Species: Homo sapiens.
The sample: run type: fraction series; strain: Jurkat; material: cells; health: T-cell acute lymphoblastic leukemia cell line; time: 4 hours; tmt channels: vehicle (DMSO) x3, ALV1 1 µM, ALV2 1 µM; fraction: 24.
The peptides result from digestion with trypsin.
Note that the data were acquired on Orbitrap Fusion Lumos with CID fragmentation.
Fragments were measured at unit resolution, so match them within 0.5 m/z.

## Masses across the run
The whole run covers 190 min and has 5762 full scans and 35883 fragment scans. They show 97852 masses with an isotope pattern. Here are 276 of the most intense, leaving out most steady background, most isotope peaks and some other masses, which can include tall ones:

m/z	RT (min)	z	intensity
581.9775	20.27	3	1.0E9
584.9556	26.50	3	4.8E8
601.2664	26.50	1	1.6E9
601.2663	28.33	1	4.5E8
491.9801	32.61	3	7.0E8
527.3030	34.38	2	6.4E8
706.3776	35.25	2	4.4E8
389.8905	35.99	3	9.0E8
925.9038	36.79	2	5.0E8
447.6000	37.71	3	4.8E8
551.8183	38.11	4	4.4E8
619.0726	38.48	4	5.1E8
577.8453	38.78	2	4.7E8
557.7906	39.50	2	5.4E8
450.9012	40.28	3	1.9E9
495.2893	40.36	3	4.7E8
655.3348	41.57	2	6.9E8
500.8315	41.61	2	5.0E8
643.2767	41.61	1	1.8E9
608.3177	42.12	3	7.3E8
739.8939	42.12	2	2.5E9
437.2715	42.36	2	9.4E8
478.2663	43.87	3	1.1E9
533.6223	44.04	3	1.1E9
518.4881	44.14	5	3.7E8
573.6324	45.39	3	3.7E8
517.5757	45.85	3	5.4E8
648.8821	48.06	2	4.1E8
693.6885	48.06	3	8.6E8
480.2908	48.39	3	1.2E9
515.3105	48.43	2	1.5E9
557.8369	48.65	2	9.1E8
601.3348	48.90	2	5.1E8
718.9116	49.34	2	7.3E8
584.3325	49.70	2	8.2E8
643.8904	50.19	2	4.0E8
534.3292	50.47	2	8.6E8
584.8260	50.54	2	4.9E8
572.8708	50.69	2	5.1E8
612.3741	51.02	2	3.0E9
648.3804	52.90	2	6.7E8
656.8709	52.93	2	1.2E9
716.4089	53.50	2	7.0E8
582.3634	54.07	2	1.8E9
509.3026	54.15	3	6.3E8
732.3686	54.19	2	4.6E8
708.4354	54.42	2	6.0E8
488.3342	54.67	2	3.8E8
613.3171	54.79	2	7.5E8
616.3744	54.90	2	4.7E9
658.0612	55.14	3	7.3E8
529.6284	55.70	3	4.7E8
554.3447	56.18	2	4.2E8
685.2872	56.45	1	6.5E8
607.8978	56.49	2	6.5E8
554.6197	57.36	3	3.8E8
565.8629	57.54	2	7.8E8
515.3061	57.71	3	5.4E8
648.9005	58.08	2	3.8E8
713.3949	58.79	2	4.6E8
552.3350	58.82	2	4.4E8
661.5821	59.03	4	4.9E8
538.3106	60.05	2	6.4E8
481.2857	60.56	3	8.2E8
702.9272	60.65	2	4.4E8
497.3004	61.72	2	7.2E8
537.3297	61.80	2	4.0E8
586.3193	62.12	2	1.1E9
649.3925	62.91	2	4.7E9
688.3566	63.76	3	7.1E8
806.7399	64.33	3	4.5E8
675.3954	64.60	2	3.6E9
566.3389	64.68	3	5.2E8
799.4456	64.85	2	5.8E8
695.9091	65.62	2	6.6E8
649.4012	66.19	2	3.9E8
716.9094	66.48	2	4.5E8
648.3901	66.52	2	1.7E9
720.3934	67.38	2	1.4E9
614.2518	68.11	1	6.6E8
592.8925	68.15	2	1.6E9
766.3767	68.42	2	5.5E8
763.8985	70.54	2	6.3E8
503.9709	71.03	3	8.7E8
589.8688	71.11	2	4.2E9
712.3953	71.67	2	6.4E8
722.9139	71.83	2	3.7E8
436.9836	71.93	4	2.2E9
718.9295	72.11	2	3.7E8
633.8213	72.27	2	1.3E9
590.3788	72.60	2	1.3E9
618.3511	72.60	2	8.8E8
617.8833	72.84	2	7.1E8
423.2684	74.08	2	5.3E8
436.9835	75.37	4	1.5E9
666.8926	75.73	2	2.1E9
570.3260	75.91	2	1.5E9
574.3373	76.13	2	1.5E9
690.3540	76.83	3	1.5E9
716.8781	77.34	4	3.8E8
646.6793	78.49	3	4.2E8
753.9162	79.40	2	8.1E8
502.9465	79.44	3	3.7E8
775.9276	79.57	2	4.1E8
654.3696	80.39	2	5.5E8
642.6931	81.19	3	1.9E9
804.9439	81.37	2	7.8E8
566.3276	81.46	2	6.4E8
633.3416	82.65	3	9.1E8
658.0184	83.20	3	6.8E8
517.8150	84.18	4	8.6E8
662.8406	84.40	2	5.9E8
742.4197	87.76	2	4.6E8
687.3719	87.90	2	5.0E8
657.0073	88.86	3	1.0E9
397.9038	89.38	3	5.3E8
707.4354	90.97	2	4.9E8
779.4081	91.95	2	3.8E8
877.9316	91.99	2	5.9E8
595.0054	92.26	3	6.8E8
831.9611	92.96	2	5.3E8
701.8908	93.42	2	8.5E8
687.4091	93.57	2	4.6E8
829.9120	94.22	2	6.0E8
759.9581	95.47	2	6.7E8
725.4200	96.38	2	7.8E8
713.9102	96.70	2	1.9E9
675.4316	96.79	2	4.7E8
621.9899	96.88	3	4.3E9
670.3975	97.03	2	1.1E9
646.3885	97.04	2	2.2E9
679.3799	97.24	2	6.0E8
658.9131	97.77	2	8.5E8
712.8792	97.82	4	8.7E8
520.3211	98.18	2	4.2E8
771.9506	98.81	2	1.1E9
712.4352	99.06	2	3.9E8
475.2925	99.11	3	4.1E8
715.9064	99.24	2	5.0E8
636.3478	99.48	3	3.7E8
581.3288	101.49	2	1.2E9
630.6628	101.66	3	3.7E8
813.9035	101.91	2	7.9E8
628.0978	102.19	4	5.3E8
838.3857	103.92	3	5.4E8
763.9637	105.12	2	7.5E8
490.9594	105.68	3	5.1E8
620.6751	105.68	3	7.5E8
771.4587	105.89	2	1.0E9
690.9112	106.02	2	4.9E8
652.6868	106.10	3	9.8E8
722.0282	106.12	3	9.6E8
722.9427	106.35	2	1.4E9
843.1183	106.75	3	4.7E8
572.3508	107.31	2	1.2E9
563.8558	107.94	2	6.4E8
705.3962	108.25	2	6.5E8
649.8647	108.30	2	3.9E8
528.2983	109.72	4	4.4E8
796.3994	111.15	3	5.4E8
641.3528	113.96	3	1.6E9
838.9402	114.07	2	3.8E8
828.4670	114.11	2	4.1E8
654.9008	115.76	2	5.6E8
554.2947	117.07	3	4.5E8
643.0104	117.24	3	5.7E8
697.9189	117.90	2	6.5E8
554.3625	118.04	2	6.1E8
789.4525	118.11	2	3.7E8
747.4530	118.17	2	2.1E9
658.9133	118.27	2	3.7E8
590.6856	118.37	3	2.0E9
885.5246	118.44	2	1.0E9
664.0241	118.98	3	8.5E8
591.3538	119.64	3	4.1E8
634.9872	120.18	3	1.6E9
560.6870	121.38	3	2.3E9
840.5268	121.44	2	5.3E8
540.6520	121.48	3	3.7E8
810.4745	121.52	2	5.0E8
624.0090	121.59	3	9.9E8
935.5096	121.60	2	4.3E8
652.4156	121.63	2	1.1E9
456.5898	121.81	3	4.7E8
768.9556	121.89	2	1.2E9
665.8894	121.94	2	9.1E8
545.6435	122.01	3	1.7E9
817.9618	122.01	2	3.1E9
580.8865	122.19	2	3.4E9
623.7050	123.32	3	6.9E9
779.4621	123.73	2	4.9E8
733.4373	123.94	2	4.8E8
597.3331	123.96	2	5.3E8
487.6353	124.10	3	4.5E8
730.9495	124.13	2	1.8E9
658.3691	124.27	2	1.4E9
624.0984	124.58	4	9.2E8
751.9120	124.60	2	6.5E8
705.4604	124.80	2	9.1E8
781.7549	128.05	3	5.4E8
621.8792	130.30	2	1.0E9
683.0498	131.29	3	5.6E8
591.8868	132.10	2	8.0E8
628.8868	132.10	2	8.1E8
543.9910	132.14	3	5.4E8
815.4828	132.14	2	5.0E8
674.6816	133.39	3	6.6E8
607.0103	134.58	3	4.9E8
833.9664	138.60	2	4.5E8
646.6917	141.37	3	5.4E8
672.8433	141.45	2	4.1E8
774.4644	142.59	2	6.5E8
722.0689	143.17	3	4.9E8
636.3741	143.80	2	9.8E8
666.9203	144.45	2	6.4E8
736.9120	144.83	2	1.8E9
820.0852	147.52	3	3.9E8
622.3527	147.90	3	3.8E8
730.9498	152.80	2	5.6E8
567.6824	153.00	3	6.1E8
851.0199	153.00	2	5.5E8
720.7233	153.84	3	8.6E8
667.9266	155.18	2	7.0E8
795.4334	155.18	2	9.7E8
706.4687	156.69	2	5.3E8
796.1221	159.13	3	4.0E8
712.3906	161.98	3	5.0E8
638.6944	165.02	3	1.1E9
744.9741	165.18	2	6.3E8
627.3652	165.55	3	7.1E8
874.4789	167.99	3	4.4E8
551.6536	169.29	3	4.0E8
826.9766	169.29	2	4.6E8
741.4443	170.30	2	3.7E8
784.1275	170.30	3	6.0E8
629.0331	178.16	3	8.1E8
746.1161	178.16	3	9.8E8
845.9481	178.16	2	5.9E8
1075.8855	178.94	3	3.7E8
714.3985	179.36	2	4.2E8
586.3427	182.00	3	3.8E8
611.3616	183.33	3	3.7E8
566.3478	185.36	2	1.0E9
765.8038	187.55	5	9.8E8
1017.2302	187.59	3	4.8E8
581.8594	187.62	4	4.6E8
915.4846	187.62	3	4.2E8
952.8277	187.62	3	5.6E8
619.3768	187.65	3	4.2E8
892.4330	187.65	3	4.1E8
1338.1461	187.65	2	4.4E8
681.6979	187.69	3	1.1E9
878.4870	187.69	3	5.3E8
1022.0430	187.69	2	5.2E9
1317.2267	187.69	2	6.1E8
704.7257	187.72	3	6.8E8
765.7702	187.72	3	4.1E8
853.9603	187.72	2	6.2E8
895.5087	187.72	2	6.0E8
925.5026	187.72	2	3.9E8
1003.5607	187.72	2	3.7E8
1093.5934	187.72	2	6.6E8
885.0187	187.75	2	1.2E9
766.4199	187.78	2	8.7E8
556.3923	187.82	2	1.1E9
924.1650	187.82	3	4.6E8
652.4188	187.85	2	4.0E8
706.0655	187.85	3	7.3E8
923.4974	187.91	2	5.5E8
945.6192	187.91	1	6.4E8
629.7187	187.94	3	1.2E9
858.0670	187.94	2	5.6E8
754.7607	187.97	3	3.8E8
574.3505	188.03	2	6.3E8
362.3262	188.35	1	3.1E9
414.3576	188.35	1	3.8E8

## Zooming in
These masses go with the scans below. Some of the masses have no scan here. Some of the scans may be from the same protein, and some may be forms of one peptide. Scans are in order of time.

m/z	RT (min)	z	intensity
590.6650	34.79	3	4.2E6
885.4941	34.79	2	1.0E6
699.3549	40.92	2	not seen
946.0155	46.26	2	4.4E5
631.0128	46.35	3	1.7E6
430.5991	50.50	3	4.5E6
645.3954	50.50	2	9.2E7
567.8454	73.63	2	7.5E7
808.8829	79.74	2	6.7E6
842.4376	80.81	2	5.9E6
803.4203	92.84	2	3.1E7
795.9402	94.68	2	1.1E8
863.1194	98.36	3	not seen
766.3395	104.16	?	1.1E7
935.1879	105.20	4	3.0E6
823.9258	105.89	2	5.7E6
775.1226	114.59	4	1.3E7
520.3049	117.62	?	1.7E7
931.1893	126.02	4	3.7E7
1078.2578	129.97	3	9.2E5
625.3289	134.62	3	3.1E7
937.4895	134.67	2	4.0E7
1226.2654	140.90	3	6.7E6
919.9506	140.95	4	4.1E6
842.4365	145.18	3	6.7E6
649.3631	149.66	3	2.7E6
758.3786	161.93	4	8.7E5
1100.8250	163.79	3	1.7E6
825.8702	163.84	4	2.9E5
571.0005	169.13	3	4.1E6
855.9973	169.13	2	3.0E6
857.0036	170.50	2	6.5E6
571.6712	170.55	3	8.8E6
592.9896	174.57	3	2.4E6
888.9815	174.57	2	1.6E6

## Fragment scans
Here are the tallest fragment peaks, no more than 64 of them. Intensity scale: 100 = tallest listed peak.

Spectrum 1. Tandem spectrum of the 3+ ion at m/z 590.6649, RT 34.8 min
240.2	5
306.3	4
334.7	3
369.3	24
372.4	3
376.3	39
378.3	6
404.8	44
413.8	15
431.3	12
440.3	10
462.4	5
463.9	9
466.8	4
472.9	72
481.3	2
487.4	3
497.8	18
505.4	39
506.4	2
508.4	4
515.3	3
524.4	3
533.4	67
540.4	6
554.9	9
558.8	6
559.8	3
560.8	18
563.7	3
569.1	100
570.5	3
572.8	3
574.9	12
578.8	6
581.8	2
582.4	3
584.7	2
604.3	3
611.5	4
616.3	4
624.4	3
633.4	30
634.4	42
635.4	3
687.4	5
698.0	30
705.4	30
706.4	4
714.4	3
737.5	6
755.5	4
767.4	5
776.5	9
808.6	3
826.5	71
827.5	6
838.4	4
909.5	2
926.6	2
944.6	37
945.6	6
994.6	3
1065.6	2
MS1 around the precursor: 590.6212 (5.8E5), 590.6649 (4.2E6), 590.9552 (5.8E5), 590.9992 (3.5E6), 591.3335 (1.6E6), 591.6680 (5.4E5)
Best match: [TMT6plex]-AAPAAGSAPAAAEEK[TMT6plex]
Chance of being right: 0.99
Source protein: Large ribosomal subunit protein P2 (RPLP2, P05387)
Interpreted peaks: 369.3 -> b7-H2O++; 372.4 -> b2; 376.3 -> y1; 378.3 -> b7++; 404.8 -> b8-H2O++; 413.8 -> b8++; 462.4 -> b9++; 463.9 -> y7-H2O++; 472.9 -> y7++; 487.4 -> y2-H2O; 497.8 -> b10++; 505.4 -> y2; 506.4 -> y2 13C; 508.4 -> y8++; 533.4 -> b11++; 540.4 -> b4; 569.1 -> b12++; 611.5 -> b5; 633.4 -> b13++; 634.4 -> y3; 635.4 -> y3 13C; 687.4 -> y4-H2O; 698.0 -> b14++; 705.4 -> y4; 706.4 -> y4 13C; 737.5 -> b7-H2O; 755.5 -> b7; 776.5 -> y5; 826.5 -> b8; 827.5 -> b8 13C; 926.6 -> y7-H2O; 944.6 -> y7; 945.6 -> y7 13C; 994.6 -> b10; 1065.6 -> b11

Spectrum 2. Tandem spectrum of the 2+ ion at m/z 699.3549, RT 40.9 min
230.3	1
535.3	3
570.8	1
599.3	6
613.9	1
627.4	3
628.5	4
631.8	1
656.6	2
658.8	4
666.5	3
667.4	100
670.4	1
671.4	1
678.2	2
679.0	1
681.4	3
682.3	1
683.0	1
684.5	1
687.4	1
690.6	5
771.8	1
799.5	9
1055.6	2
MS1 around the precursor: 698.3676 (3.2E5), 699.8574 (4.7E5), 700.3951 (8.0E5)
Best match: [TMT6plex]-INNIDNM[Oxidation]YR
Chance of being right: 0.90
Source protein: tRNA (guanine(37)-N(1))-methyltransferase (TRMT5, Q32P41)
Interpreted peaks: 599.3 -> y4; 666.5 -> b4-H2O; 667.4 -> b4-NH3; 684.5 -> b4; 690.6 -> prec-H2O++; 799.5 -> b5

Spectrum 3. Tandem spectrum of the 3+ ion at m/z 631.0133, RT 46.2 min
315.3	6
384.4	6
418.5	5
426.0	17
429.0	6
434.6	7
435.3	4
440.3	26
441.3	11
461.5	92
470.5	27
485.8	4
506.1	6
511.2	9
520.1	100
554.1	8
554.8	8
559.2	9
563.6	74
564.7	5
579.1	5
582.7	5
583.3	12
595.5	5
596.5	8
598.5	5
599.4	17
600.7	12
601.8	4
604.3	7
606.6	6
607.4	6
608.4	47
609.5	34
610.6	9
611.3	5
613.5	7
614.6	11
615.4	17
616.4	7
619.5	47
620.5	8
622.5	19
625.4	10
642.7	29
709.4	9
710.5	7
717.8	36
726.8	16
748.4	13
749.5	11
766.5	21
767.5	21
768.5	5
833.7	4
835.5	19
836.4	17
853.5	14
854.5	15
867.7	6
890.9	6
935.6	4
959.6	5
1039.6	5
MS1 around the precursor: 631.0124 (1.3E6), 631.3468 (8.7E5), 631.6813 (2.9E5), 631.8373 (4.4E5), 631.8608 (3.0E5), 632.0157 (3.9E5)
Best match: [TMT6plex]-TPGNPATAVSGTPAPPAR
Chance of being right: 0.99
Source protein: Y-box-binding protein 2 (YBX2, Q9Y2T7)
Interpreted peaks: 440.3 -> y4; 520.1 -> b9++; 563.6 -> b10++; 598.5 -> y13++; 599.4 -> b4; 608.4 -> y6; 625.4 -> prec-H2O+++; 642.7 -> b12++; 709.4 -> y7; 726.8 -> b14++; 748.4 -> y8-H2O; 766.5 -> y8; 767.5 -> b6; 768.5 -> b6 13C; 835.5 -> y9-H2O; 853.5 -> y9; 935.6 -> y10-NH3

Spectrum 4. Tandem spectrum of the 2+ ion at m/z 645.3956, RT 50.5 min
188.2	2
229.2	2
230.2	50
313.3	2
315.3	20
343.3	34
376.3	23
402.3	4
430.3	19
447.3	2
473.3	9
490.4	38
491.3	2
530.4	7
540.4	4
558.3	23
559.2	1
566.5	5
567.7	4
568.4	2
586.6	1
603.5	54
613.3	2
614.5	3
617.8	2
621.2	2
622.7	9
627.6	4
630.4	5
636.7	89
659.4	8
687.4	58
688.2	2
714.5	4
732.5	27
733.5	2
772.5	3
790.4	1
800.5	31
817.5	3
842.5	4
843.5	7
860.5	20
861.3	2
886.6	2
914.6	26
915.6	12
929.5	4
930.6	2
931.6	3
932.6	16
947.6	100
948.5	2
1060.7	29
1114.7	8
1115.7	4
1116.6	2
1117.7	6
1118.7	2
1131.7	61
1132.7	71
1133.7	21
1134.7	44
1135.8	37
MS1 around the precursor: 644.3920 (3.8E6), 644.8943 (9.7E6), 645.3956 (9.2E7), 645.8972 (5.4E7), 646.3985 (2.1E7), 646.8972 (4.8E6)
Best match: [TMT6plex]-LSQEINK[TMT6plex]
Chance of being right: 0.99
Source protein: Lymphocyte cytosolic protein 2 (LCP2, Q13094)
Interpreted peaks: 315.3 -> a1; 343.3 -> b1; 376.3 -> y1; 402.3 -> a2; 430.3 -> b2; 473.3 -> y2-NH3; 490.4 -> y2; 491.3 -> y2 13C; 530.4 -> a3; 540.4 -> b3-H2O; 558.3 -> b3; 559.2 -> b3 13C; 603.5 -> y3; 636.7 -> prec-H2O++; 659.4 -> a4; 687.4 -> b4; 714.5 -> y4-H2O; 732.5 -> y4; 733.5 -> y4 13C; 772.5 -> a5; 800.5 -> b5; 842.5 -> y5-H2O; 843.5 -> y5-NH3; 860.5 -> y5; 886.6 -> a6; 914.6 -> b6; 915.6 -> b6 13C; 929.5 -> y6-H2O; 947.6 -> y6; 948.5 -> y6 13C

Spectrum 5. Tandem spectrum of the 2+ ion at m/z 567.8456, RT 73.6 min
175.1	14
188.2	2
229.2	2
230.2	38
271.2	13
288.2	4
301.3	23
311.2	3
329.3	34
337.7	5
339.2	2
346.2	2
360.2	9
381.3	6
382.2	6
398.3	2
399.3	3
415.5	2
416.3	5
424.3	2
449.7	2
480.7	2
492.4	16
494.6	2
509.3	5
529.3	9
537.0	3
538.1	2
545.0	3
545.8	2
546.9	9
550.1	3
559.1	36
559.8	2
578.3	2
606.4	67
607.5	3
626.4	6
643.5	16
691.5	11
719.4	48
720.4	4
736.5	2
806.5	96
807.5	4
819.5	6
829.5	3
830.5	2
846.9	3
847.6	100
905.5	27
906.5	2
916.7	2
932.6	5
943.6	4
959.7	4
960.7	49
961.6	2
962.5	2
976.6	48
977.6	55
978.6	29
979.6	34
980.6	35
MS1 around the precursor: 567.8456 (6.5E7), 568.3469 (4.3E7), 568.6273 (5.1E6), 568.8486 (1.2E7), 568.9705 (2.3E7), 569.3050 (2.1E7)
Best match: [TMT6plex]-VYNIQIR
Chance of being right: 0.99
Source protein: Lymphocyte cytosolic protein 2 (LCP2, Q13094)
Interpreted peaks: 175.1 -> y1; 271.2 -> y2-NH3; 288.2 -> y2; 301.3 -> a1; 329.3 -> b1; 398.3 -> y3-H2O; 399.3 -> y3-NH3; 416.3 -> y3; 492.4 -> b2; 529.3 -> y4; 559.1 -> prec-H2O++; 606.4 -> b3; 607.5 -> b3 13C; 626.4 -> y5-NH3; 643.5 -> y5; 691.5 -> a4; 719.4 -> b4; 720.4 -> b4 13C; 806.5 -> y6; 807.5 -> y6 13C; 819.5 -> a5; 829.5 -> b5-H2O; 847.6 -> b5; 932.6 -> a6; 943.6 -> b6-NH3; 960.7 -> b6; 961.6 -> b6 13C

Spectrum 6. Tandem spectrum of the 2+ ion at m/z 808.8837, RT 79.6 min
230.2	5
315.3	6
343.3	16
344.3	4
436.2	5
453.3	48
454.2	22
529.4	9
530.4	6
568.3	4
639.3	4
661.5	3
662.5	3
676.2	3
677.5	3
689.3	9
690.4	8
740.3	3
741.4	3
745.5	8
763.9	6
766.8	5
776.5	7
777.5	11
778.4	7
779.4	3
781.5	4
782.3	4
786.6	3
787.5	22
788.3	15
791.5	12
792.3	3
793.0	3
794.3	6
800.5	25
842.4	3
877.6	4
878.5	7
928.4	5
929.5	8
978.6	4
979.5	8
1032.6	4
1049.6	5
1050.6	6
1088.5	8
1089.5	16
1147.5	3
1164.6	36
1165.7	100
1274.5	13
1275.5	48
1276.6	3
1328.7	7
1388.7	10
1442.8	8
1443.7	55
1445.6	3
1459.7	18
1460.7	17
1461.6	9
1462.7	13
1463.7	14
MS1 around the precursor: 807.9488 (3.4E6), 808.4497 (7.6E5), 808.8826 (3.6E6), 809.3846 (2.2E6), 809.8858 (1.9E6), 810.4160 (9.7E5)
Best match: [TMT6plex]-LWC[Carbamidomethyl]STTADYDR
Chance of being right: 0.99
Source protein: Cation-independent mannose-6-phosphate receptor (IGF2R, P11717)
Interpreted peaks: 315.3 -> a1; 343.3 -> b1; 436.2 -> y3-NH3; 453.3 -> y3; 529.4 -> b2; 568.3 -> y4; 639.3 -> y5; 661.5 -> a3; 689.3 -> b3; 740.3 -> y6; 776.5 -> b4; 877.6 -> b5; 928.4 -> y8; 978.6 -> b6; 1049.6 -> b7; 1088.5 -> y9; 1147.5 -> b8-NH3; 1164.6 -> b8; 1274.5 -> y10; 1442.8 -> b10

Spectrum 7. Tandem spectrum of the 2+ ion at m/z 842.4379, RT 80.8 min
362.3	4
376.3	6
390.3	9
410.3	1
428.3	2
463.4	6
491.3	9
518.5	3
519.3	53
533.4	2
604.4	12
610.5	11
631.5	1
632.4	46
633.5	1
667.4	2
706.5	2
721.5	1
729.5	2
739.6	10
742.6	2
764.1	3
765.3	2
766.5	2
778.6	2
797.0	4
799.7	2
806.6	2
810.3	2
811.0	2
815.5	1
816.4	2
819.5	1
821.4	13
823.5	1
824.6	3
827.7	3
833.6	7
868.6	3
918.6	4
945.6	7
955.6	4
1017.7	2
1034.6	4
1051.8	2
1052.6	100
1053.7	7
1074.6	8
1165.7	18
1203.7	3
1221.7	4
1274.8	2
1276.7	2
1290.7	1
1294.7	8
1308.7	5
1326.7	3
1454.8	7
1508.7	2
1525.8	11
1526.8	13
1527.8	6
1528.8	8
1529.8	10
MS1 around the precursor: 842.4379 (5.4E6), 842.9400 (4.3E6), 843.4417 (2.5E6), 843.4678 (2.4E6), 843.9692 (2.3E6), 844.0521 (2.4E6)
Best match: [TMT6plex]-C[Carbamidomethyl]EIPSEEFSK[TMT6plex]
Chance of being right: 0.99
Source protein: Asparagine synthetase domain-containing protein 1 (ASNSD1, Q9NWL6)
Interpreted peaks: 362.3 -> a1; 376.3 -> y1; 390.3 -> b1; 463.4 -> y2; 491.3 -> a2; 519.3 -> b2; 604.4 -> a3; 610.5 -> y3; 632.4 -> b3; 633.5 -> b3 13C; 729.5 -> b4; 739.6 -> y4; 816.4 -> b5; 833.6 -> prec-H2O++; 868.6 -> y5; 945.6 -> b6; 955.6 -> y6; 1034.6 -> y7-H2O; 1052.6 -> y7; 1053.7 -> y7 13C; 1074.6 -> b7; 1165.7 -> y8; 1203.7 -> b8-H2O; 1221.7 -> b8; 1276.7 -> y9-H2O; 1290.7 -> b9-H2O; 1294.7 -> y9; 1308.7 -> b9

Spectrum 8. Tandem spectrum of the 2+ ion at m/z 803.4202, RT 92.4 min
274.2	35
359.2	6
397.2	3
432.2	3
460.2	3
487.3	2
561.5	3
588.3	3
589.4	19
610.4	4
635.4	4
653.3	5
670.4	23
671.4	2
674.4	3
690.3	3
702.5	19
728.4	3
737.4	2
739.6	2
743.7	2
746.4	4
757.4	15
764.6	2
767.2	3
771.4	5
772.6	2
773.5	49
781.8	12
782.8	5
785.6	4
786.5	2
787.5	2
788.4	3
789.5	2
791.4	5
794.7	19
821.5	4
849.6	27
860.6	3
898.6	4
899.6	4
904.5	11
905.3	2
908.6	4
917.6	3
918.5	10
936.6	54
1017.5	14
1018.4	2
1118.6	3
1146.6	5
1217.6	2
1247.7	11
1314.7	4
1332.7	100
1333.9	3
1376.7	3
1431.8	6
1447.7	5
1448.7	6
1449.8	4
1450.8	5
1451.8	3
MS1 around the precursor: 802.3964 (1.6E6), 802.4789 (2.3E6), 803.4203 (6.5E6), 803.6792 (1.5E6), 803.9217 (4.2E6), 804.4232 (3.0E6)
Best match: [TMT6plex]-ETELFSPPSDVR
Chance of being right: 0.99
Source protein: tRNA (guanine(37)-N(1))-methyltransferase (TRMT5, Q32P41)
Interpreted peaks: 274.2 -> y2; 359.2 -> b1; 432.2 -> a2; 460.2 -> b2; 561.5 -> a3; 589.4 -> b3; 653.3 -> y6-NH3; 670.4 -> y6; 671.4 -> y6 13C; 674.4 -> a4; 702.5 -> b4; 757.4 -> y7; 794.7 -> prec-H2O++; 821.5 -> a5; 849.6 -> b5; 904.5 -> y8; 905.3 -> y8 13C; 908.6 -> a6; 918.5 -> b6-H2O; 936.6 -> b6; 1017.5 -> y9; 1018.4 -> y9 13C; 1146.6 -> y10; 1217.6 -> b9; 1247.7 -> y11; 1314.7 -> b10-H2O; 1332.7 -> b10; 1431.8 -> b11

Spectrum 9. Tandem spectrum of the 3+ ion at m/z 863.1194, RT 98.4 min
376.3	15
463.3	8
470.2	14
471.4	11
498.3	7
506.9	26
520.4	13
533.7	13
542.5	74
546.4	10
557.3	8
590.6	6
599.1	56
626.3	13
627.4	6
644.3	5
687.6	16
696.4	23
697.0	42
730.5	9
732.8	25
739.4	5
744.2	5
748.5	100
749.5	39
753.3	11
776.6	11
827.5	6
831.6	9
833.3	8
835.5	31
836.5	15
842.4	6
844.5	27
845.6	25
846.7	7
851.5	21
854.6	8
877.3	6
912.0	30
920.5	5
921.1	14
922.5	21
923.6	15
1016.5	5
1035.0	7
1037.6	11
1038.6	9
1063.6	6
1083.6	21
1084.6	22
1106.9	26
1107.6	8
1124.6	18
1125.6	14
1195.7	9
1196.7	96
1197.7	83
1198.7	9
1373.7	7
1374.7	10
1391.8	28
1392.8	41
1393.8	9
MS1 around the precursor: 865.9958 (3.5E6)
Best match: [TMT6plex]-AASSPSNPAALPVASDSSPMGSK[TMT6plex]
Chance of being right: 0.99
Source protein: Retinoic acid-induced protein 1 (RAI1, Q7Z5J4)
Interpreted peaks: 376.3 -> y1; 463.3 -> y2; 506.9 -> b9++; 520.4 -> y3; 542.5 -> b10++; 546.4 -> b4; 599.1 -> b11++; 696.4 -> y12++; 697.0 -> b13++; 730.5 -> b6; 732.8 -> b14++; 748.5 -> y5; 749.5 -> y5 13C; 753.3 -> y13++; 827.5 -> b7-NH3; 835.5 -> y6; 836.5 -> y6 13C; 844.5 -> b7; 922.5 -> y7; 1037.6 -> y8; 1038.6 -> y8 13C; 1083.6 -> b10; 1106.9 -> b22++; 1107.6 -> y9-NH3; 1124.6 -> y9; 1125.6 -> y9 13C; 1195.7 -> y10; 1196.7 -> b11; 1197.7 -> b11 13C; 1373.7 -> y12-H2O; 1374.7 -> y12-NH3 or b13-H2O; 1391.8 -> y12; 1392.8 -> b13; 1393.8 -> b13 13C

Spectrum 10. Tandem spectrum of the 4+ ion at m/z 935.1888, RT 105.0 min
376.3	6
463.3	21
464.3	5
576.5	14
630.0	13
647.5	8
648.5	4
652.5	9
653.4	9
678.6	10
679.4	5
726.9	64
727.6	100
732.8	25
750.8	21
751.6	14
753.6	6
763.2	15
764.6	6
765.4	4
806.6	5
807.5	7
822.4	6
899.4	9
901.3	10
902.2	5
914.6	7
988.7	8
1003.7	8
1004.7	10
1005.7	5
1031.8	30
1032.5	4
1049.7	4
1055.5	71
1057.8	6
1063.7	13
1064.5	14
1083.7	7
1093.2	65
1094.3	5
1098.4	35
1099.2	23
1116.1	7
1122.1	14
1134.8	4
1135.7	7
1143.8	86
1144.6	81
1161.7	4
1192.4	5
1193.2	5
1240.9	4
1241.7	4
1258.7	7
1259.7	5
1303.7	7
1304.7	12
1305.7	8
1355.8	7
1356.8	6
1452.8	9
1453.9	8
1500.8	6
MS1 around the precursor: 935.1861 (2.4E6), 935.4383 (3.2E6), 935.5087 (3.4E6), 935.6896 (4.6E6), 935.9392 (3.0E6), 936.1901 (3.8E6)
Best match: [TMT6plex]-TLTHEHLAM[Oxidation]TFDC[Carbamidomethyl]C[Carbamidomethyl]YC[Carbamidomethyl]PPPPC[Carbamidomethyl]QEAISK[TMT6plex]
Chance of being right: 0.99
Source protein: N-acetyltaurine hydrolase (PTER, Q96BW5)
Interpreted peaks: 376.3 -> y1; 463.3 -> y2; 464.3 -> y2 13C; 576.5 -> y3; 630.0 -> y9++; 647.5 -> y4; 648.5 -> y4 13C; 678.6 -> y10++; 726.9 -> y11++; 764.6 -> b11++; 1063.7 -> b15++; 1064.5 -> y7; 1143.8 -> b16++; 1161.7 -> y8; 1192.4 -> b17++; 1241.7 -> y9-NH3; 1258.7 -> y9; 1259.7 -> y9 13C; 1303.7 -> y19++; 1355.8 -> y10; 1356.8 -> y10 13C; 1452.8 -> y11; 1453.9 -> y11 13C

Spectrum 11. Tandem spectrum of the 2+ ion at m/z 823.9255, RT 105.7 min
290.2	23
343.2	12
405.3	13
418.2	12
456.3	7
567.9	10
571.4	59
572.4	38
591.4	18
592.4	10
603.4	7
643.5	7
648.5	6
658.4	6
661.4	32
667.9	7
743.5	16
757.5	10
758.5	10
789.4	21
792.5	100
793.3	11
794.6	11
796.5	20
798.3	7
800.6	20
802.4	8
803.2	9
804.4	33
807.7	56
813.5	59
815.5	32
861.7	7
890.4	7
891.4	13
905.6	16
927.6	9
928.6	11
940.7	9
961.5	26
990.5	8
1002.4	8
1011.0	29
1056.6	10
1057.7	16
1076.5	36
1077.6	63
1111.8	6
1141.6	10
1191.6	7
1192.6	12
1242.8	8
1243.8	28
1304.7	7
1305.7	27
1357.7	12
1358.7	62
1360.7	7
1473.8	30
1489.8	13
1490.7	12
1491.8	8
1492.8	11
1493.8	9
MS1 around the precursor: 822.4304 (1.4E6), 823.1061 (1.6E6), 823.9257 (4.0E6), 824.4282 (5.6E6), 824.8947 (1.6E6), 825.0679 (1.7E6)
Best match: [TMT6plex]-ILDSVGIEADDDR
Chance of being right: 0.99
Source protein: Large ribosomal subunit protein P2 (RPLP2, P05387)
Interpreted peaks: 290.2 -> y2; 343.2 -> b1; 405.3 -> y3; 456.3 -> b2; 571.4 -> b3; 591.4 -> y5; 658.4 -> b4; 757.5 -> b5; 796.5 -> b6-H2O; 890.4 -> y8; 927.6 -> b7; 1056.6 -> b8; 1076.5 -> y10; 1191.6 -> y11; 1242.8 -> b10; 1304.7 -> y12; 1357.7 -> b11

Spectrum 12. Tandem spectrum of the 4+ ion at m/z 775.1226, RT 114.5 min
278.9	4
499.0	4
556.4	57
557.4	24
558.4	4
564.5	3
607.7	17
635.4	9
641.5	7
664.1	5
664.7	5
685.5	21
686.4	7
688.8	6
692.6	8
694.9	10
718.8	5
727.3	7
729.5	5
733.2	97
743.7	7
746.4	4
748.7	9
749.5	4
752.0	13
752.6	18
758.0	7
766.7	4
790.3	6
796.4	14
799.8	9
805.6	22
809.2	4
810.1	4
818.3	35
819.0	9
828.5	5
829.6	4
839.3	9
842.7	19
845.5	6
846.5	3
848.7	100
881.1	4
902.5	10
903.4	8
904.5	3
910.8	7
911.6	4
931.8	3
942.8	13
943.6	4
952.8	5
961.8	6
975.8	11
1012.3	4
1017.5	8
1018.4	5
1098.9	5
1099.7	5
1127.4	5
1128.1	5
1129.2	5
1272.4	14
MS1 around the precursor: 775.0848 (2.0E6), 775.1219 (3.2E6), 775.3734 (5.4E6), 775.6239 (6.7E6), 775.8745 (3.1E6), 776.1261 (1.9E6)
Best match: [TMT6plex]-IGETVLSFHIHPGSDTC[Carbamidomethyl]DGC[Carbamidomethyl]EPGQVR
Chance of being right: 0.90
Source protein: Angiogenic factor with G patch and FHA domains 1 (AGGF1, Q8N302)
Interpreted peaks: 556.4 -> y5; 557.4 -> y5 13C; 607.7 -> b15+++ or b9++; 664.1 -> b10++; 685.5 -> y6; 686.4 -> y6 13C; 729.5 -> b5; 752.0 -> b19+++; 818.3 -> y15++; 828.5 -> y7-NH3; 842.7 -> b6; 845.5 -> y7; 846.5 -> y7 13C; 902.5 -> y8; 903.4 -> y8 13C; 911.6 -> b7-H2O; 1017.5 -> y9; 1018.4 -> y9 13C

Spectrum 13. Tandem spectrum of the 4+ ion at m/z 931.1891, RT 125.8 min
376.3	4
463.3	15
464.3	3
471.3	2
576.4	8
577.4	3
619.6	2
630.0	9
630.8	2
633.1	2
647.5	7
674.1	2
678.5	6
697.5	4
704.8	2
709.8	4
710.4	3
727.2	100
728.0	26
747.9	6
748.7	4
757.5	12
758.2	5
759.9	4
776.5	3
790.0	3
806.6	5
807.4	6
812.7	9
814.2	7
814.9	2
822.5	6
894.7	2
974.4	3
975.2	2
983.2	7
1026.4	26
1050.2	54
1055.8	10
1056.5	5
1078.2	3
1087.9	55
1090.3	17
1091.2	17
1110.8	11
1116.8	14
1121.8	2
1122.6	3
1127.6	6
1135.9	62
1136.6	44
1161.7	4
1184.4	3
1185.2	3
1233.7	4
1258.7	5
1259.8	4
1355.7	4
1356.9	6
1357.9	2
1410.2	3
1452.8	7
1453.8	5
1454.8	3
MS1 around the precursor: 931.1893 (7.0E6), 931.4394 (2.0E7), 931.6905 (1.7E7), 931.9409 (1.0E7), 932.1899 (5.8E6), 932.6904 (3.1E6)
Compared with scan 10, the neutral mass is about 16.00 Da lighter. Recurring here: scan 10's y4, y8, y9, y9++, y10, y10++, y11 and y11++. Moved by the same mass, divided by the ion's charge: scan 10's b15++ to 1055.8, b16++ to 1135.9.
Best match: [TMT6plex]-TLTHEHLAMTFDC[Carbamidomethyl]C[Carbamidomethyl]YC[Carbamidomethyl]PPPPC[Carbamidomethyl]QEAISK[TMT6plex]
Chance of being right: 0.90
Source protein: N-acetyltaurine hydrolase (PTER, Q96BW5)
Interpreted peaks: 376.3 -> y1; 463.3 -> y2; 464.3 -> y2 13C; 576.4 -> y3; 577.4 -> y3 13C; 630.0 -> y9++; 647.5 -> y4; 678.5 -> y10++; 727.2 -> y11++; 757.5 -> b16+++; 776.5 -> y5; 1055.8 -> b15++; 1135.9 -> b16++; 1161.7 -> y8; 1258.7 -> y9; 1259.8 -> y9 13C; 1355.7 -> y10; 1452.8 -> y11; 1453.8 -> y11 13C

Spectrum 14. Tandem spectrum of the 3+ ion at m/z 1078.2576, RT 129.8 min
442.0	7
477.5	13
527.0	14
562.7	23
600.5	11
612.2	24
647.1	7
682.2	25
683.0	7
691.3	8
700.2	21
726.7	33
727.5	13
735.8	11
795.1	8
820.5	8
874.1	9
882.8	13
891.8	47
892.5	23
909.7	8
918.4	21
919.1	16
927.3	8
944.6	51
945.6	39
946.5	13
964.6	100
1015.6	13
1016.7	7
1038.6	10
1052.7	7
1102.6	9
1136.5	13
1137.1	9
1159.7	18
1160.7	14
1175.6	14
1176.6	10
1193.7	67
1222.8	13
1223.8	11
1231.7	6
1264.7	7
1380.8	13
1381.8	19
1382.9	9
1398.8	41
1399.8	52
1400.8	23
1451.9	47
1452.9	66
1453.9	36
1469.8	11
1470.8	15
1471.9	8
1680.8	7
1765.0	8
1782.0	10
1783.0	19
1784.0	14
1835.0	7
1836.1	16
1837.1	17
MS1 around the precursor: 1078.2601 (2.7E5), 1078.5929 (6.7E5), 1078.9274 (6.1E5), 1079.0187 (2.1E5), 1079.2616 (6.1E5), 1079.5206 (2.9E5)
Against scan 1, the neutral mass is about 1462.78 Da heavier. Recurring here: that scan's y7. Moved by the same mass, divided by the ion's charge: that scan's b9++ to 1193.7 (b27++ here), b11++ to 1264.7 (b29++ here).
Best match: [TMT6plex]-LASVPAGGAVAVSAAPGSAAPAAGSAPAAAEEK[TMT6plex]
Chance of being right: 0.90
Source protein: Large ribosomal subunit protein P2 (RPLP2, P05387)
Interpreted peaks: 442.0 -> b8++; 477.5 -> b9++; 527.0 -> b10++; 600.5 -> b4; 700.2 -> y13++; 726.7 -> b15++; 891.8 -> y18++; 918.4 -> b20++ or y19-H2O++; 927.3 -> y19++; 944.6 -> y7; 945.6 -> y7 13C; 1015.6 -> y8; 1016.7 -> y8 13C; 1052.7 -> b10; 1102.6 -> y9; 1159.7 -> y10; 1160.7 -> y10 13C; 1193.7 -> b27++; 1222.8 -> b12; 1223.8 -> b12 13C; 1264.7 -> b29++; 1380.8 -> b14; 1381.8 -> y13-NH3; 1382.9 -> y13-NH3 13C; 1398.8 -> y13; 1451.9 -> b15; 1452.9 -> y14-NH3; 1453.9 -> y14-NH3 13C; 1469.8 -> y14; 1782.0 -> y18

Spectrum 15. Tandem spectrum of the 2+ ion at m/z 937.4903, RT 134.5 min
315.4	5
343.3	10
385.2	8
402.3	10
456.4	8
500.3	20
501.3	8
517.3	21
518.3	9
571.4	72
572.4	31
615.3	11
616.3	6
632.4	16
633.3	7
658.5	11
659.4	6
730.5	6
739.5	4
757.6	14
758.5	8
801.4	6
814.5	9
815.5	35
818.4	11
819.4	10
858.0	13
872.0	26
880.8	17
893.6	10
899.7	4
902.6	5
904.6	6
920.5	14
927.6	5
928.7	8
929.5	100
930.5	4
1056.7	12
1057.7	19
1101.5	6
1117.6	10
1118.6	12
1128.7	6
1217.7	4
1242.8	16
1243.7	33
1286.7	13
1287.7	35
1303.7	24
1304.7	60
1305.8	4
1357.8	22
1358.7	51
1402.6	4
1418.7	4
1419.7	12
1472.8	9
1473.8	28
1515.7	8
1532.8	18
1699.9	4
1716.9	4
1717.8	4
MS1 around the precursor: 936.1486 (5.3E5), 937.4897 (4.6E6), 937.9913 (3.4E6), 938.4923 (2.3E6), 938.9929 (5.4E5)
Relative to scan 11, the neutral mass is about 227.13 Da heavier. Shared peaks include that scan's b2, b3, b4, b5, b7, b8, b10 and b11. Shifted by that mass: that scan's y2 to 517.3 (y4 here), y3 to 632.4 (y5 here), y5 to 818.4 (y7 here), y8 to 1117.6 (y10 here), y10 to 1303.7 (y12 here).
Best match: [TMT6plex]-ILDSVGIEADDDRLN
Chance of being right: 0.99
Source protein: Large ribosomal subunit protein P2 (RPLP2, P05387)
Interpreted peaks: 315.4 -> a1; 343.3 -> b1; 385.2 -> y3-NH3; 402.3 -> y3; 456.4 -> b2; 500.3 -> y4-NH3; 501.3 -> y4-NH3 13C; 517.3 -> y4; 518.3 -> y4 13C; 571.4 -> b3; 572.4 -> b3 13C; 615.3 -> y5-NH3; 632.4 -> y5; 633.3 -> y5 13C; 658.5 -> b4; 739.5 -> b5-H2O; 757.6 -> b5; 758.5 -> b5 13C; 801.4 -> y7-NH3; 814.5 -> b6; 818.4 -> y7; 899.7 -> a7; 927.6 -> b7; 928.7 -> prec-H2O++; 1056.7 -> b8; 1117.6 -> y10; 1242.8 -> b10; 1286.7 -> y12-NH3; 1303.7 -> y12; 1357.8 -> b11; 1418.7 -> y13; 1472.8 -> b12

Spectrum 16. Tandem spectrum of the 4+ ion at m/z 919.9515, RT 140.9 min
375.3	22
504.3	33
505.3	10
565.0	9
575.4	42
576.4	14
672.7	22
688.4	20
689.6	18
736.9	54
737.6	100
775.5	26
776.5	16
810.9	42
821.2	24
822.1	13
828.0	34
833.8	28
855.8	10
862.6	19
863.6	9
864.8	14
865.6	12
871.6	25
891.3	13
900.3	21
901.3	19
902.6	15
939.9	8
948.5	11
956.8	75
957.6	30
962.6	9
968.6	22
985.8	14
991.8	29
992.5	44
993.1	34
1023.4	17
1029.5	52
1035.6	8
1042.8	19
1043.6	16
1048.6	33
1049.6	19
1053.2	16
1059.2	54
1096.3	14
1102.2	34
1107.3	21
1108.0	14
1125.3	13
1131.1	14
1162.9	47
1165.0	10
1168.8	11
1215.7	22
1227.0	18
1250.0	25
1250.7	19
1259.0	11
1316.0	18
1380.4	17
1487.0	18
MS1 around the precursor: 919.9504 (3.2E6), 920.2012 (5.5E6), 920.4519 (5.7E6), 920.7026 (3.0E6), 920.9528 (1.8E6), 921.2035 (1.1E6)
Best match: [TMT6plex]-QVDHFASNSQEPASALATEDTSLEGSSLAESLR
Chance of being right: 0.99
Source protein: Angiogenic factor with G patch and FHA domains 1 (AGGF1, Q8N302)
Interpreted peaks: 375.3 -> y3; 504.3 -> y4; 505.3 -> y4 13C; 565.0 -> b8++; 575.4 -> y5; 576.4 -> y5 13C; 688.4 -> y6; 736.9 -> b11++; 775.5 -> y7; 776.5 -> y7 13C; 862.6 -> y8; 863.6 -> y8 13C; 939.9 -> y18++; 956.8 -> b16++; 992.5 -> b17++; 1042.8 -> b18++; 1048.6 -> y10; 1049.6 -> y10 13C; 1107.3 -> b19++ or y32+++

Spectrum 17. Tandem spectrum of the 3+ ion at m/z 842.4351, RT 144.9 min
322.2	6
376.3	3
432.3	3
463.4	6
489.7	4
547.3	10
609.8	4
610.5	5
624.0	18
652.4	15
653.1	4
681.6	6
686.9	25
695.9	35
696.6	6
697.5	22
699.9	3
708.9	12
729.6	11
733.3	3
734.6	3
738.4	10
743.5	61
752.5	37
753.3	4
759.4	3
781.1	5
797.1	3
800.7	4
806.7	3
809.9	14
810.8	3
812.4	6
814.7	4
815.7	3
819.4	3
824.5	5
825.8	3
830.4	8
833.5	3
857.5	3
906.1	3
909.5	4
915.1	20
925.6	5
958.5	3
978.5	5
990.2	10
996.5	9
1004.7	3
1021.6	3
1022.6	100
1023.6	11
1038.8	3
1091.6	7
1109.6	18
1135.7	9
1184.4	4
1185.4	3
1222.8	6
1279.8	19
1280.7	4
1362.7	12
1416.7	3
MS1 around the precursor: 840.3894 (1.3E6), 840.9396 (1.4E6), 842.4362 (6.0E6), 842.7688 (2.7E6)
Best match: [TMT6plex]-SDDSFQSLHGSLPLDSFSK[TMT6plex]
Chance of being right: 0.99
Source protein: Retinoic acid-induced protein 1 (RAI1, Q7Z5J4)
Interpreted peaks: 376.3 -> y1; 432.3 -> b2; 463.4 -> y2; 547.3 -> b3; 610.5 -> y3; 624.0 -> b9++; 652.4 -> b10++; 686.9 -> b11-H2O++; 695.9 -> b11++; 697.5 -> y4; 708.9 -> y11++; 743.5 -> b12-H2O++; 752.5 -> b12++; 812.4 -> y5; 857.5 -> b14++; 909.5 -> b6; 915.1 -> b15++; 925.6 -> y6; 958.5 -> b16++; 978.5 -> b7-H2O; 990.2 -> y16++; 996.5 -> b7; 1004.7 -> y7-H2O; 1022.6 -> y7; 1023.6 -> y7 13C; 1091.6 -> b8-H2O; 1109.6 -> b8; 1135.7 -> y8; 1222.8 -> y9; 1279.8 -> y10; 1280.7 -> y10 13C; 1362.7 -> a11; 1416.7 -> y11

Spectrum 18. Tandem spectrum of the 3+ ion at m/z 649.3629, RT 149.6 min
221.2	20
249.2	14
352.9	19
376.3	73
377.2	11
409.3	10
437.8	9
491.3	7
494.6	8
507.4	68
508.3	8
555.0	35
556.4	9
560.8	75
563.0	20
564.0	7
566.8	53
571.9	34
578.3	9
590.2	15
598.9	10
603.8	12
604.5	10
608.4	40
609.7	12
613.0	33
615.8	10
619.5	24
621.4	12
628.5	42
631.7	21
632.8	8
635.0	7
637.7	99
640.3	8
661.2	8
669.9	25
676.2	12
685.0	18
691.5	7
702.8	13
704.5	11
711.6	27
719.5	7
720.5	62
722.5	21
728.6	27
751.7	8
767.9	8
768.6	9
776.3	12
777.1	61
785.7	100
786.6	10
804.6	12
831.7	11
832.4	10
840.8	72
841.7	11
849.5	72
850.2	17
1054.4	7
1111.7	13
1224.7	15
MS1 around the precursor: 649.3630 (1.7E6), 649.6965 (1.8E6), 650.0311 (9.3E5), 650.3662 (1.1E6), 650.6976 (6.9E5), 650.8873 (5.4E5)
Best match: TFQNSLIHLGLNTMK[TMT6plex]
Chance of being right: 0.99
Source protein: ATPase family gene 2 protein homolog A (AFG2A, Q8NB90)
Interpreted peaks: 221.2 -> a2; 249.2 -> b2; 376.3 -> y1; 491.3 -> b4; 494.6 -> y7-H2O++; 507.4 -> y2; 508.3 -> y2 13C; 556.4 -> b10++; 563.0 -> y8-H2O++; 566.8 -> y13+++; 571.9 -> y8++; 578.3 -> b5; 608.4 -> y3; 613.0 -> b11++; 615.8 -> y14+++; 619.5 -> y9-H2O++; 628.5 -> y9++; 669.9 -> b12++; 685.0 -> y10++; 691.5 -> b6; 704.5 -> y4-H2O; 711.6 -> b13-H2O++; 719.5 -> y11-H2O++; 720.5 -> b13++; 722.5 -> y4; 728.6 -> y11++; 785.7 -> y12++; 804.6 -> b7; 849.5 -> y13++; 1054.4 -> b9; 1111.7 -> b10; 1224.7 -> b11

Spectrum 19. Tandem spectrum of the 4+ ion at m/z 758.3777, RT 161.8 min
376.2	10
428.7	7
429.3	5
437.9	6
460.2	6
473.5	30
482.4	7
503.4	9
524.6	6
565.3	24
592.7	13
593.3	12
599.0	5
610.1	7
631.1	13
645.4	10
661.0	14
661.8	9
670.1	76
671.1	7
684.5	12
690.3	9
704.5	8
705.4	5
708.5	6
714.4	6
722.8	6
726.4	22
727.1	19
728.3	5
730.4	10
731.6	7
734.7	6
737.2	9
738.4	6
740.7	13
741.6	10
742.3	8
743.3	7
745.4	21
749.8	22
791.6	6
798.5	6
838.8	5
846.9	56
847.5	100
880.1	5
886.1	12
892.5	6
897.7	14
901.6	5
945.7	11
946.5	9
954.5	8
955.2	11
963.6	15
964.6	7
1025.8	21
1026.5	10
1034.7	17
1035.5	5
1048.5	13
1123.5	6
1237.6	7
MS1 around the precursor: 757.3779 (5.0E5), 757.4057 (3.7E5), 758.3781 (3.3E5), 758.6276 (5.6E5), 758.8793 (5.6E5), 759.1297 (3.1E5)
Best match: [TMT6plex]-VMPFSTAC[Carbamidomethyl]NTPLSNFESHQNYK[TMT6plex]
Chance of being right: 0.99
Source protein: Isoleucine--tRNA ligase, cytoplasmic (IARS1, P41252)
Interpreted peaks: 376.2 -> y1; 460.2 -> b2; 503.4 -> y6++; 565.3 -> y12+++; 670.1 -> b10++; 690.3 -> y15+++; 704.5 -> b4; 791.6 -> b5; 798.5 -> y11++; 846.9 -> y12++; 892.5 -> b6; 897.7 -> y13++; 954.5 -> y14++; 963.6 -> b7; 964.6 -> b7 13C; 1034.7 -> y15++; 1123.5 -> b8

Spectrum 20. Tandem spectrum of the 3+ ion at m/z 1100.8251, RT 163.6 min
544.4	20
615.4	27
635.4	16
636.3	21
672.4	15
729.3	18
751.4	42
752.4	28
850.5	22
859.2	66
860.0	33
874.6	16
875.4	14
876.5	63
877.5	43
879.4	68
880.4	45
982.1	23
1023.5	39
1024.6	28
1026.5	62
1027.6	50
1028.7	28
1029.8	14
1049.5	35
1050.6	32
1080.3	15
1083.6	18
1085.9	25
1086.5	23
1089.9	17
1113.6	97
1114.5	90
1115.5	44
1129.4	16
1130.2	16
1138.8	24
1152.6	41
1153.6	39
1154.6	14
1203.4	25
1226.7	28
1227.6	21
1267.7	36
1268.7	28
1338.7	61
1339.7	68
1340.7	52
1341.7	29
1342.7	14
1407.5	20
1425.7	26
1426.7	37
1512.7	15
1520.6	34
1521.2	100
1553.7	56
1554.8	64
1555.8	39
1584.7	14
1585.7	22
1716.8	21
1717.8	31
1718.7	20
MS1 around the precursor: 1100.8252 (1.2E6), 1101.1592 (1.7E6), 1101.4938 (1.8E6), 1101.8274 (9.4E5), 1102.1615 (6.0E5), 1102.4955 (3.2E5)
Best match: [TMT6plex]-GQEAGGFFEDASQYDENLSFQDM[Oxidation]NLSR
Chance of being right: 0.99
Source protein: Probable ATP-dependent RNA helicase DDX27 (DDX27, Q96GQ7)
Interpreted peaks: 544.4 -> b3; 615.4 -> b4; 636.3 -> y5; 672.4 -> b5; 729.3 -> b6; 751.4 -> y6; 859.2 -> b14++; 874.6 -> y14++; 876.5 -> b7; 877.5 -> b7 13C; 879.4 -> y7; 880.4 -> y7 13C; 982.1 -> y16++; 1023.5 -> b8; 1024.6 -> b8 13C; 1026.5 -> y8; 1027.6 -> y8 13C; 1113.6 -> y9; 1152.6 -> b9; 1226.7 -> y10; 1227.6 -> y10 13C; 1267.7 -> b10; 1268.7 -> b10 13C; 1338.7 -> b11; 1340.7 -> y11; 1341.7 -> y11 13C; 1425.7 -> b12; 1520.6 -> b25++; 1553.7 -> b13; 1554.8 -> b26-H2O++; 1584.7 -> y13; 1716.8 -> b14

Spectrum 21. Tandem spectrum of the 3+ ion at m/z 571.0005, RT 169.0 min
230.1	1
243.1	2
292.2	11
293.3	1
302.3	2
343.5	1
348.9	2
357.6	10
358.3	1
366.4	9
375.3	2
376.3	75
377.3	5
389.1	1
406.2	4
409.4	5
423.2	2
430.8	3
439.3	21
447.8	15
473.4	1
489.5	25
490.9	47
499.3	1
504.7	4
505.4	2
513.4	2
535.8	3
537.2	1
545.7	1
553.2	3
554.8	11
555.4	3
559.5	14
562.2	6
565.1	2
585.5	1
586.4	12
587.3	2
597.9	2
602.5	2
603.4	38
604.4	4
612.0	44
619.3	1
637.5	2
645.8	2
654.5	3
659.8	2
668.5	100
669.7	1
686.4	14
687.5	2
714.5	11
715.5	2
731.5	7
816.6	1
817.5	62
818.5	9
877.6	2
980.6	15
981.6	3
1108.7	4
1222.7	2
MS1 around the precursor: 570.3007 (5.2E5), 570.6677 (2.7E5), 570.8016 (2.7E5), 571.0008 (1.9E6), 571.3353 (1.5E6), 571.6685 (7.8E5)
Best match: [TMT6plex]-LTELMYQNLK[TMT6plex]
Chance of being right: 0.99
Source protein: Isoleucine--tRNA ligase, cytoplasmic (IARS1, P41252)
Interpreted peaks: 302.3 -> y3++; 366.4 -> y4++; 376.3 -> y1; 377.3 -> y1 13C; 409.4 -> b5++; 447.8 -> y5++; 489.5 -> y2; 490.9 -> b6++; 513.4 -> y6++; 554.8 -> b7++; 586.4 -> y3-NH3; 587.3 -> y3-NH3 13C; 603.4 -> y3; 604.4 -> y3 13C; 612.0 -> b8++; 668.5 -> b9++ or b4-H2O; 686.4 -> b4; 687.5 -> b4 13C; 714.5 -> y4-NH3; 715.5 -> y4-NH3 13C; 731.5 -> y4; 817.5 -> b5; 818.5 -> b5 13C; 877.6 -> y5-NH3; 980.6 -> b6; 981.6 -> b6 13C; 1108.7 -> b7; 1222.7 -> b8

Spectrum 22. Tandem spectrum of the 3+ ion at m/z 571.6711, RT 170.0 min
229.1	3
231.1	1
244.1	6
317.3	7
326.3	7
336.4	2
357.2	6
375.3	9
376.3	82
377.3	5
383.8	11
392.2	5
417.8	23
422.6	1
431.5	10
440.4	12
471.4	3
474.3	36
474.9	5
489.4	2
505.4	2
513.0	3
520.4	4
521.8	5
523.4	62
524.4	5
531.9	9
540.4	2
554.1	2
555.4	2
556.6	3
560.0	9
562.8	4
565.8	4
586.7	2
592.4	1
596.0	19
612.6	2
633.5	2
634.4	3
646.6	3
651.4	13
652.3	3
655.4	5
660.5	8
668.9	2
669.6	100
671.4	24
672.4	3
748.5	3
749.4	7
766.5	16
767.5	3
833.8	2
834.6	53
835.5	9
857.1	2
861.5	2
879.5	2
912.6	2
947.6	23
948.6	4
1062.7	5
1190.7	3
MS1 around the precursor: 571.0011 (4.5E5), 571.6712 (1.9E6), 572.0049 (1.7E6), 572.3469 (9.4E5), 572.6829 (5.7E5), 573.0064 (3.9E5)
Best match: [TMT6plex]-LQSLYIDQFK[TMT6plex]
Chance of being right: 0.99
Source protein: KAT8 regulatory NSL complex subunit 2 (KANSL2, Q9H9L4)
Interpreted peaks: 326.3 -> y3++; 376.3 -> y1; 377.3 -> y1 13C; 383.8 -> y4++; 417.8 -> b5++; 431.5 -> y5-H2O++; 440.4 -> y5++; 471.4 -> b2; 474.3 -> b6++; 505.4 -> y2-H2O; 521.8 -> y6++; 523.4 -> y2; 524.4 -> y2 13C; 531.9 -> b7++; 540.4 -> b3-H2O; 596.0 -> b8++; 634.4 -> y3-NH3; 651.4 -> y3; 652.3 -> y3 13C; 660.5 -> b9-H2O++; 669.6 -> b9++; 671.4 -> b4; 672.4 -> b4 13C; 748.5 -> y4-H2O; 749.4 -> y4-NH3; 766.5 -> y4; 767.5 -> y4 13C; 834.6 -> b5; 835.5 -> b5 13C; 861.5 -> y5-H2O; 879.5 -> y5; 947.6 -> b6; 948.6 -> b6 13C; 1062.7 -> b7; 1190.7 -> b8

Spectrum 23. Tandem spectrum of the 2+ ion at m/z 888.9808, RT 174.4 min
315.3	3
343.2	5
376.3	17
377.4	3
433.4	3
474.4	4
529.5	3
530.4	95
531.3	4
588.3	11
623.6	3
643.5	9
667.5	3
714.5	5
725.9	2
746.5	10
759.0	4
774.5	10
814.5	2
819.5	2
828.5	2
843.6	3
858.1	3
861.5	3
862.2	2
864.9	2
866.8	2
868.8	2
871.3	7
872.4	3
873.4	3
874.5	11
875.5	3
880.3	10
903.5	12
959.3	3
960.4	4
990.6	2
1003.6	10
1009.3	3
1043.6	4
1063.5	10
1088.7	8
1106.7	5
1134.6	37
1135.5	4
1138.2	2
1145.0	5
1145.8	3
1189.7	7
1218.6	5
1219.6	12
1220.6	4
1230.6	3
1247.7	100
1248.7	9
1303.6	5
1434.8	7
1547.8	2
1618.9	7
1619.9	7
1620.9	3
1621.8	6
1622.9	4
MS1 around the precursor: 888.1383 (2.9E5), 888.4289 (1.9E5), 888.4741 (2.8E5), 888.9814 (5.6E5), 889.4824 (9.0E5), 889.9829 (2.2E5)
Best match: [TMT6plex]-LMNWEC[Carbamidomethyl]AIPGK[TMT6plex]
Chance of being right: 0.99
Source protein: SUMO-conjugating enzyme UBC9 (UBE2I, P63279)
Interpreted peaks: 315.3 -> a1; 343.2 -> b1; 376.3 -> y1; 377.4 -> y1 13C; 433.4 -> y2; 474.4 -> b2; 530.4 -> y3; 531.3 -> y3 13C; 588.3 -> b3; 643.5 -> y4; 714.5 -> y5; 746.5 -> a4; 774.5 -> b4; 874.5 -> y6; 880.3 -> prec-H2O++; 903.5 -> b5; 1003.6 -> y7; 1063.5 -> b6; 1134.6 -> b7; 1135.5 -> b7 13C; 1189.7 -> y8; 1219.6 -> a8; 1230.6 -> b8-NH3; 1247.7 -> b8; 1248.7 -> b8 13C; 1303.6 -> y9; 1434.8 -> y10

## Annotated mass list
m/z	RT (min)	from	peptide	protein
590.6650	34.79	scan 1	[TMT6plex]-AAPAAGSAPAAAEEK[TMT6plex]	RPLP2
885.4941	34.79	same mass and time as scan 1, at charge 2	[TMT6plex]-AAPAAGSAPAAAEEK[TMT6plex]	RPLP2
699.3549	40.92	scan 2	[TMT6plex]-INNIDNM[Oxidation]YR	TRMT5
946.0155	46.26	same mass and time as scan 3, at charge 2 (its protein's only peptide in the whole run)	[TMT6plex]-TPGNPATAVSGTPAPPAR	YBX2 (rests on one peptide)
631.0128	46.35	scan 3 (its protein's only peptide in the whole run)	[TMT6plex]-TPGNPATAVSGTPAPPAR	YBX2 (rests on one peptide)
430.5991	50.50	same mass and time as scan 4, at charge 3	[TMT6plex]-LSQEINK[TMT6plex]	LCP2
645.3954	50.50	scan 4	[TMT6plex]-LSQEINK[TMT6plex]	LCP2
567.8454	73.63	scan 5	[TMT6plex]-VYNIQIR	LCP2
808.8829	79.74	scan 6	[TMT6plex]-LWC[Carbamidomethyl]STTADYDR	IGF2R
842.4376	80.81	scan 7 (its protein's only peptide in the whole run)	[TMT6plex]-C[Carbamidomethyl]EIPSEEFSK[TMT6plex]	ASNSD1 (rests on one peptide)
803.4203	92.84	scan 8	[TMT6plex]-ETELFSPPSDVR	TRMT5
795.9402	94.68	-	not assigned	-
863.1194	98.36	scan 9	[TMT6plex]-AASSPSNPAALPVASDSSPMGSK[TMT6plex]	RAI1
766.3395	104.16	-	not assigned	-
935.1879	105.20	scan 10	[TMT6plex]-TLTHEHLAM[Oxidation]TFDC[Carbamidomethyl]C[Carbamidomethyl]YC[Carbamidomethyl]PPPPC[Carbamidomethyl]QEAISK[TMT6plex]	PTER
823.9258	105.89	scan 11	[TMT6plex]-ILDSVGIEADDDR	RPLP2
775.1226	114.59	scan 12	[TMT6plex]-IGETVLSFHIHPGSDTC[Carbamidomethyl]DGC[Carbamidomethyl]EPGQVR	AGGF1
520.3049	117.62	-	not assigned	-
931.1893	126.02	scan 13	[TMT6plex]-TLTHEHLAMTFDC[Carbamidomethyl]C[Carbamidomethyl]YC[Carbamidomethyl]PPPPC[Carbamidomethyl]QEAISK[TMT6plex]	PTER
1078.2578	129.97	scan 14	[TMT6plex]-LASVPAGGAVAVSAAPGSAAPAAGSAPAAAEEK[TMT6plex]	RPLP2
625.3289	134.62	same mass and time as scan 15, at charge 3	[TMT6plex]-ILDSVGIEADDDRLN	RPLP2
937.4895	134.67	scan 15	[TMT6plex]-ILDSVGIEADDDRLN	RPLP2
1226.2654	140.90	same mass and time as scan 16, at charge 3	[TMT6plex]-QVDHFASNSQEPASALATEDTSLEGSSLAESLR	AGGF1
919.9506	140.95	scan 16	[TMT6plex]-QVDHFASNSQEPASALATEDTSLEGSSLAESLR	AGGF1
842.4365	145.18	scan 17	[TMT6plex]-SDDSFQSLHGSLPLDSFSK[TMT6plex]	RAI1
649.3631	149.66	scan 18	TFQNSLIHLGLNTMK[TMT6plex]	AFG2A
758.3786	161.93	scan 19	[TMT6plex]-VMPFSTAC[Carbamidomethyl]NTPLSNFESHQNYK[TMT6plex]	IARS1
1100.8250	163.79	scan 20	[TMT6plex]-GQEAGGFFEDASQYDENLSFQDM[Oxidation]NLSR	DDX27
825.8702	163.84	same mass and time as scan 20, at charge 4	[TMT6plex]-GQEAGGFFEDASQYDENLSFQDM[Oxidation]NLSR	DDX27
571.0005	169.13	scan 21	[TMT6plex]-LTELMYQNLK[TMT6plex]	IARS1
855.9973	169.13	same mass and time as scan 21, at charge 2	[TMT6plex]-LTELMYQNLK[TMT6plex]	IARS1
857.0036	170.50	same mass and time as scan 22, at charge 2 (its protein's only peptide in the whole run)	[TMT6plex]-LQSLYIDQFK[TMT6plex]	KANSL2 (rests on one peptide)
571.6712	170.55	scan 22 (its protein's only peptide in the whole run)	[TMT6plex]-LQSLYIDQFK[TMT6plex]	KANSL2 (rests on one peptide)
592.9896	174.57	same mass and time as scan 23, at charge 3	[TMT6plex]-LMNWEC[Carbamidomethyl]AIPGK[TMT6plex]	UBE2I
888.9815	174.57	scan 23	[TMT6plex]-LMNWEC[Carbamidomethyl]AIPGK[TMT6plex]	UBE2I

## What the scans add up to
- Scans 1, 11, 14 and 15: 4 peptides of Large ribosomal subunit protein P2 (RPLP2, P05387). These scans cover residues 26-40 and 62-94 of its 115 residues.
- Scans 2 and 8: 2 peptides of tRNA (guanine(37)-N(1))-methyltransferase (TRMT5, Q32P41). These scans cover residues 69-80 and 240-248 of its 509 residues.
- Scans 4 and 5: 2 peptides of Lymphocyte cytosolic protein 2 (LCP2, Q13094). These scans cover residues 68-74 and 469-475 of its 533 residues.
- Scans 9 and 17: 2 peptides of Retinoic acid-induced protein 1 (RAI1, Q7Z5J4). These scans cover residues 568-586 and 1105-1127 of its 1906 residues.
- Scans 12 and 16: 2 peptides of Angiogenic factor with G patch and FHA domains 1 (AGGF1, Q8N302). These scans cover residues 163-195 and 507-532 of its 714 residues.
- Scans 19 and 21: 2 peptides of Isoleucine--tRNA ligase, cytoplasmic (IARS1, P41252). These scans cover residues 178-199 and 776-785 of its 1262 residues.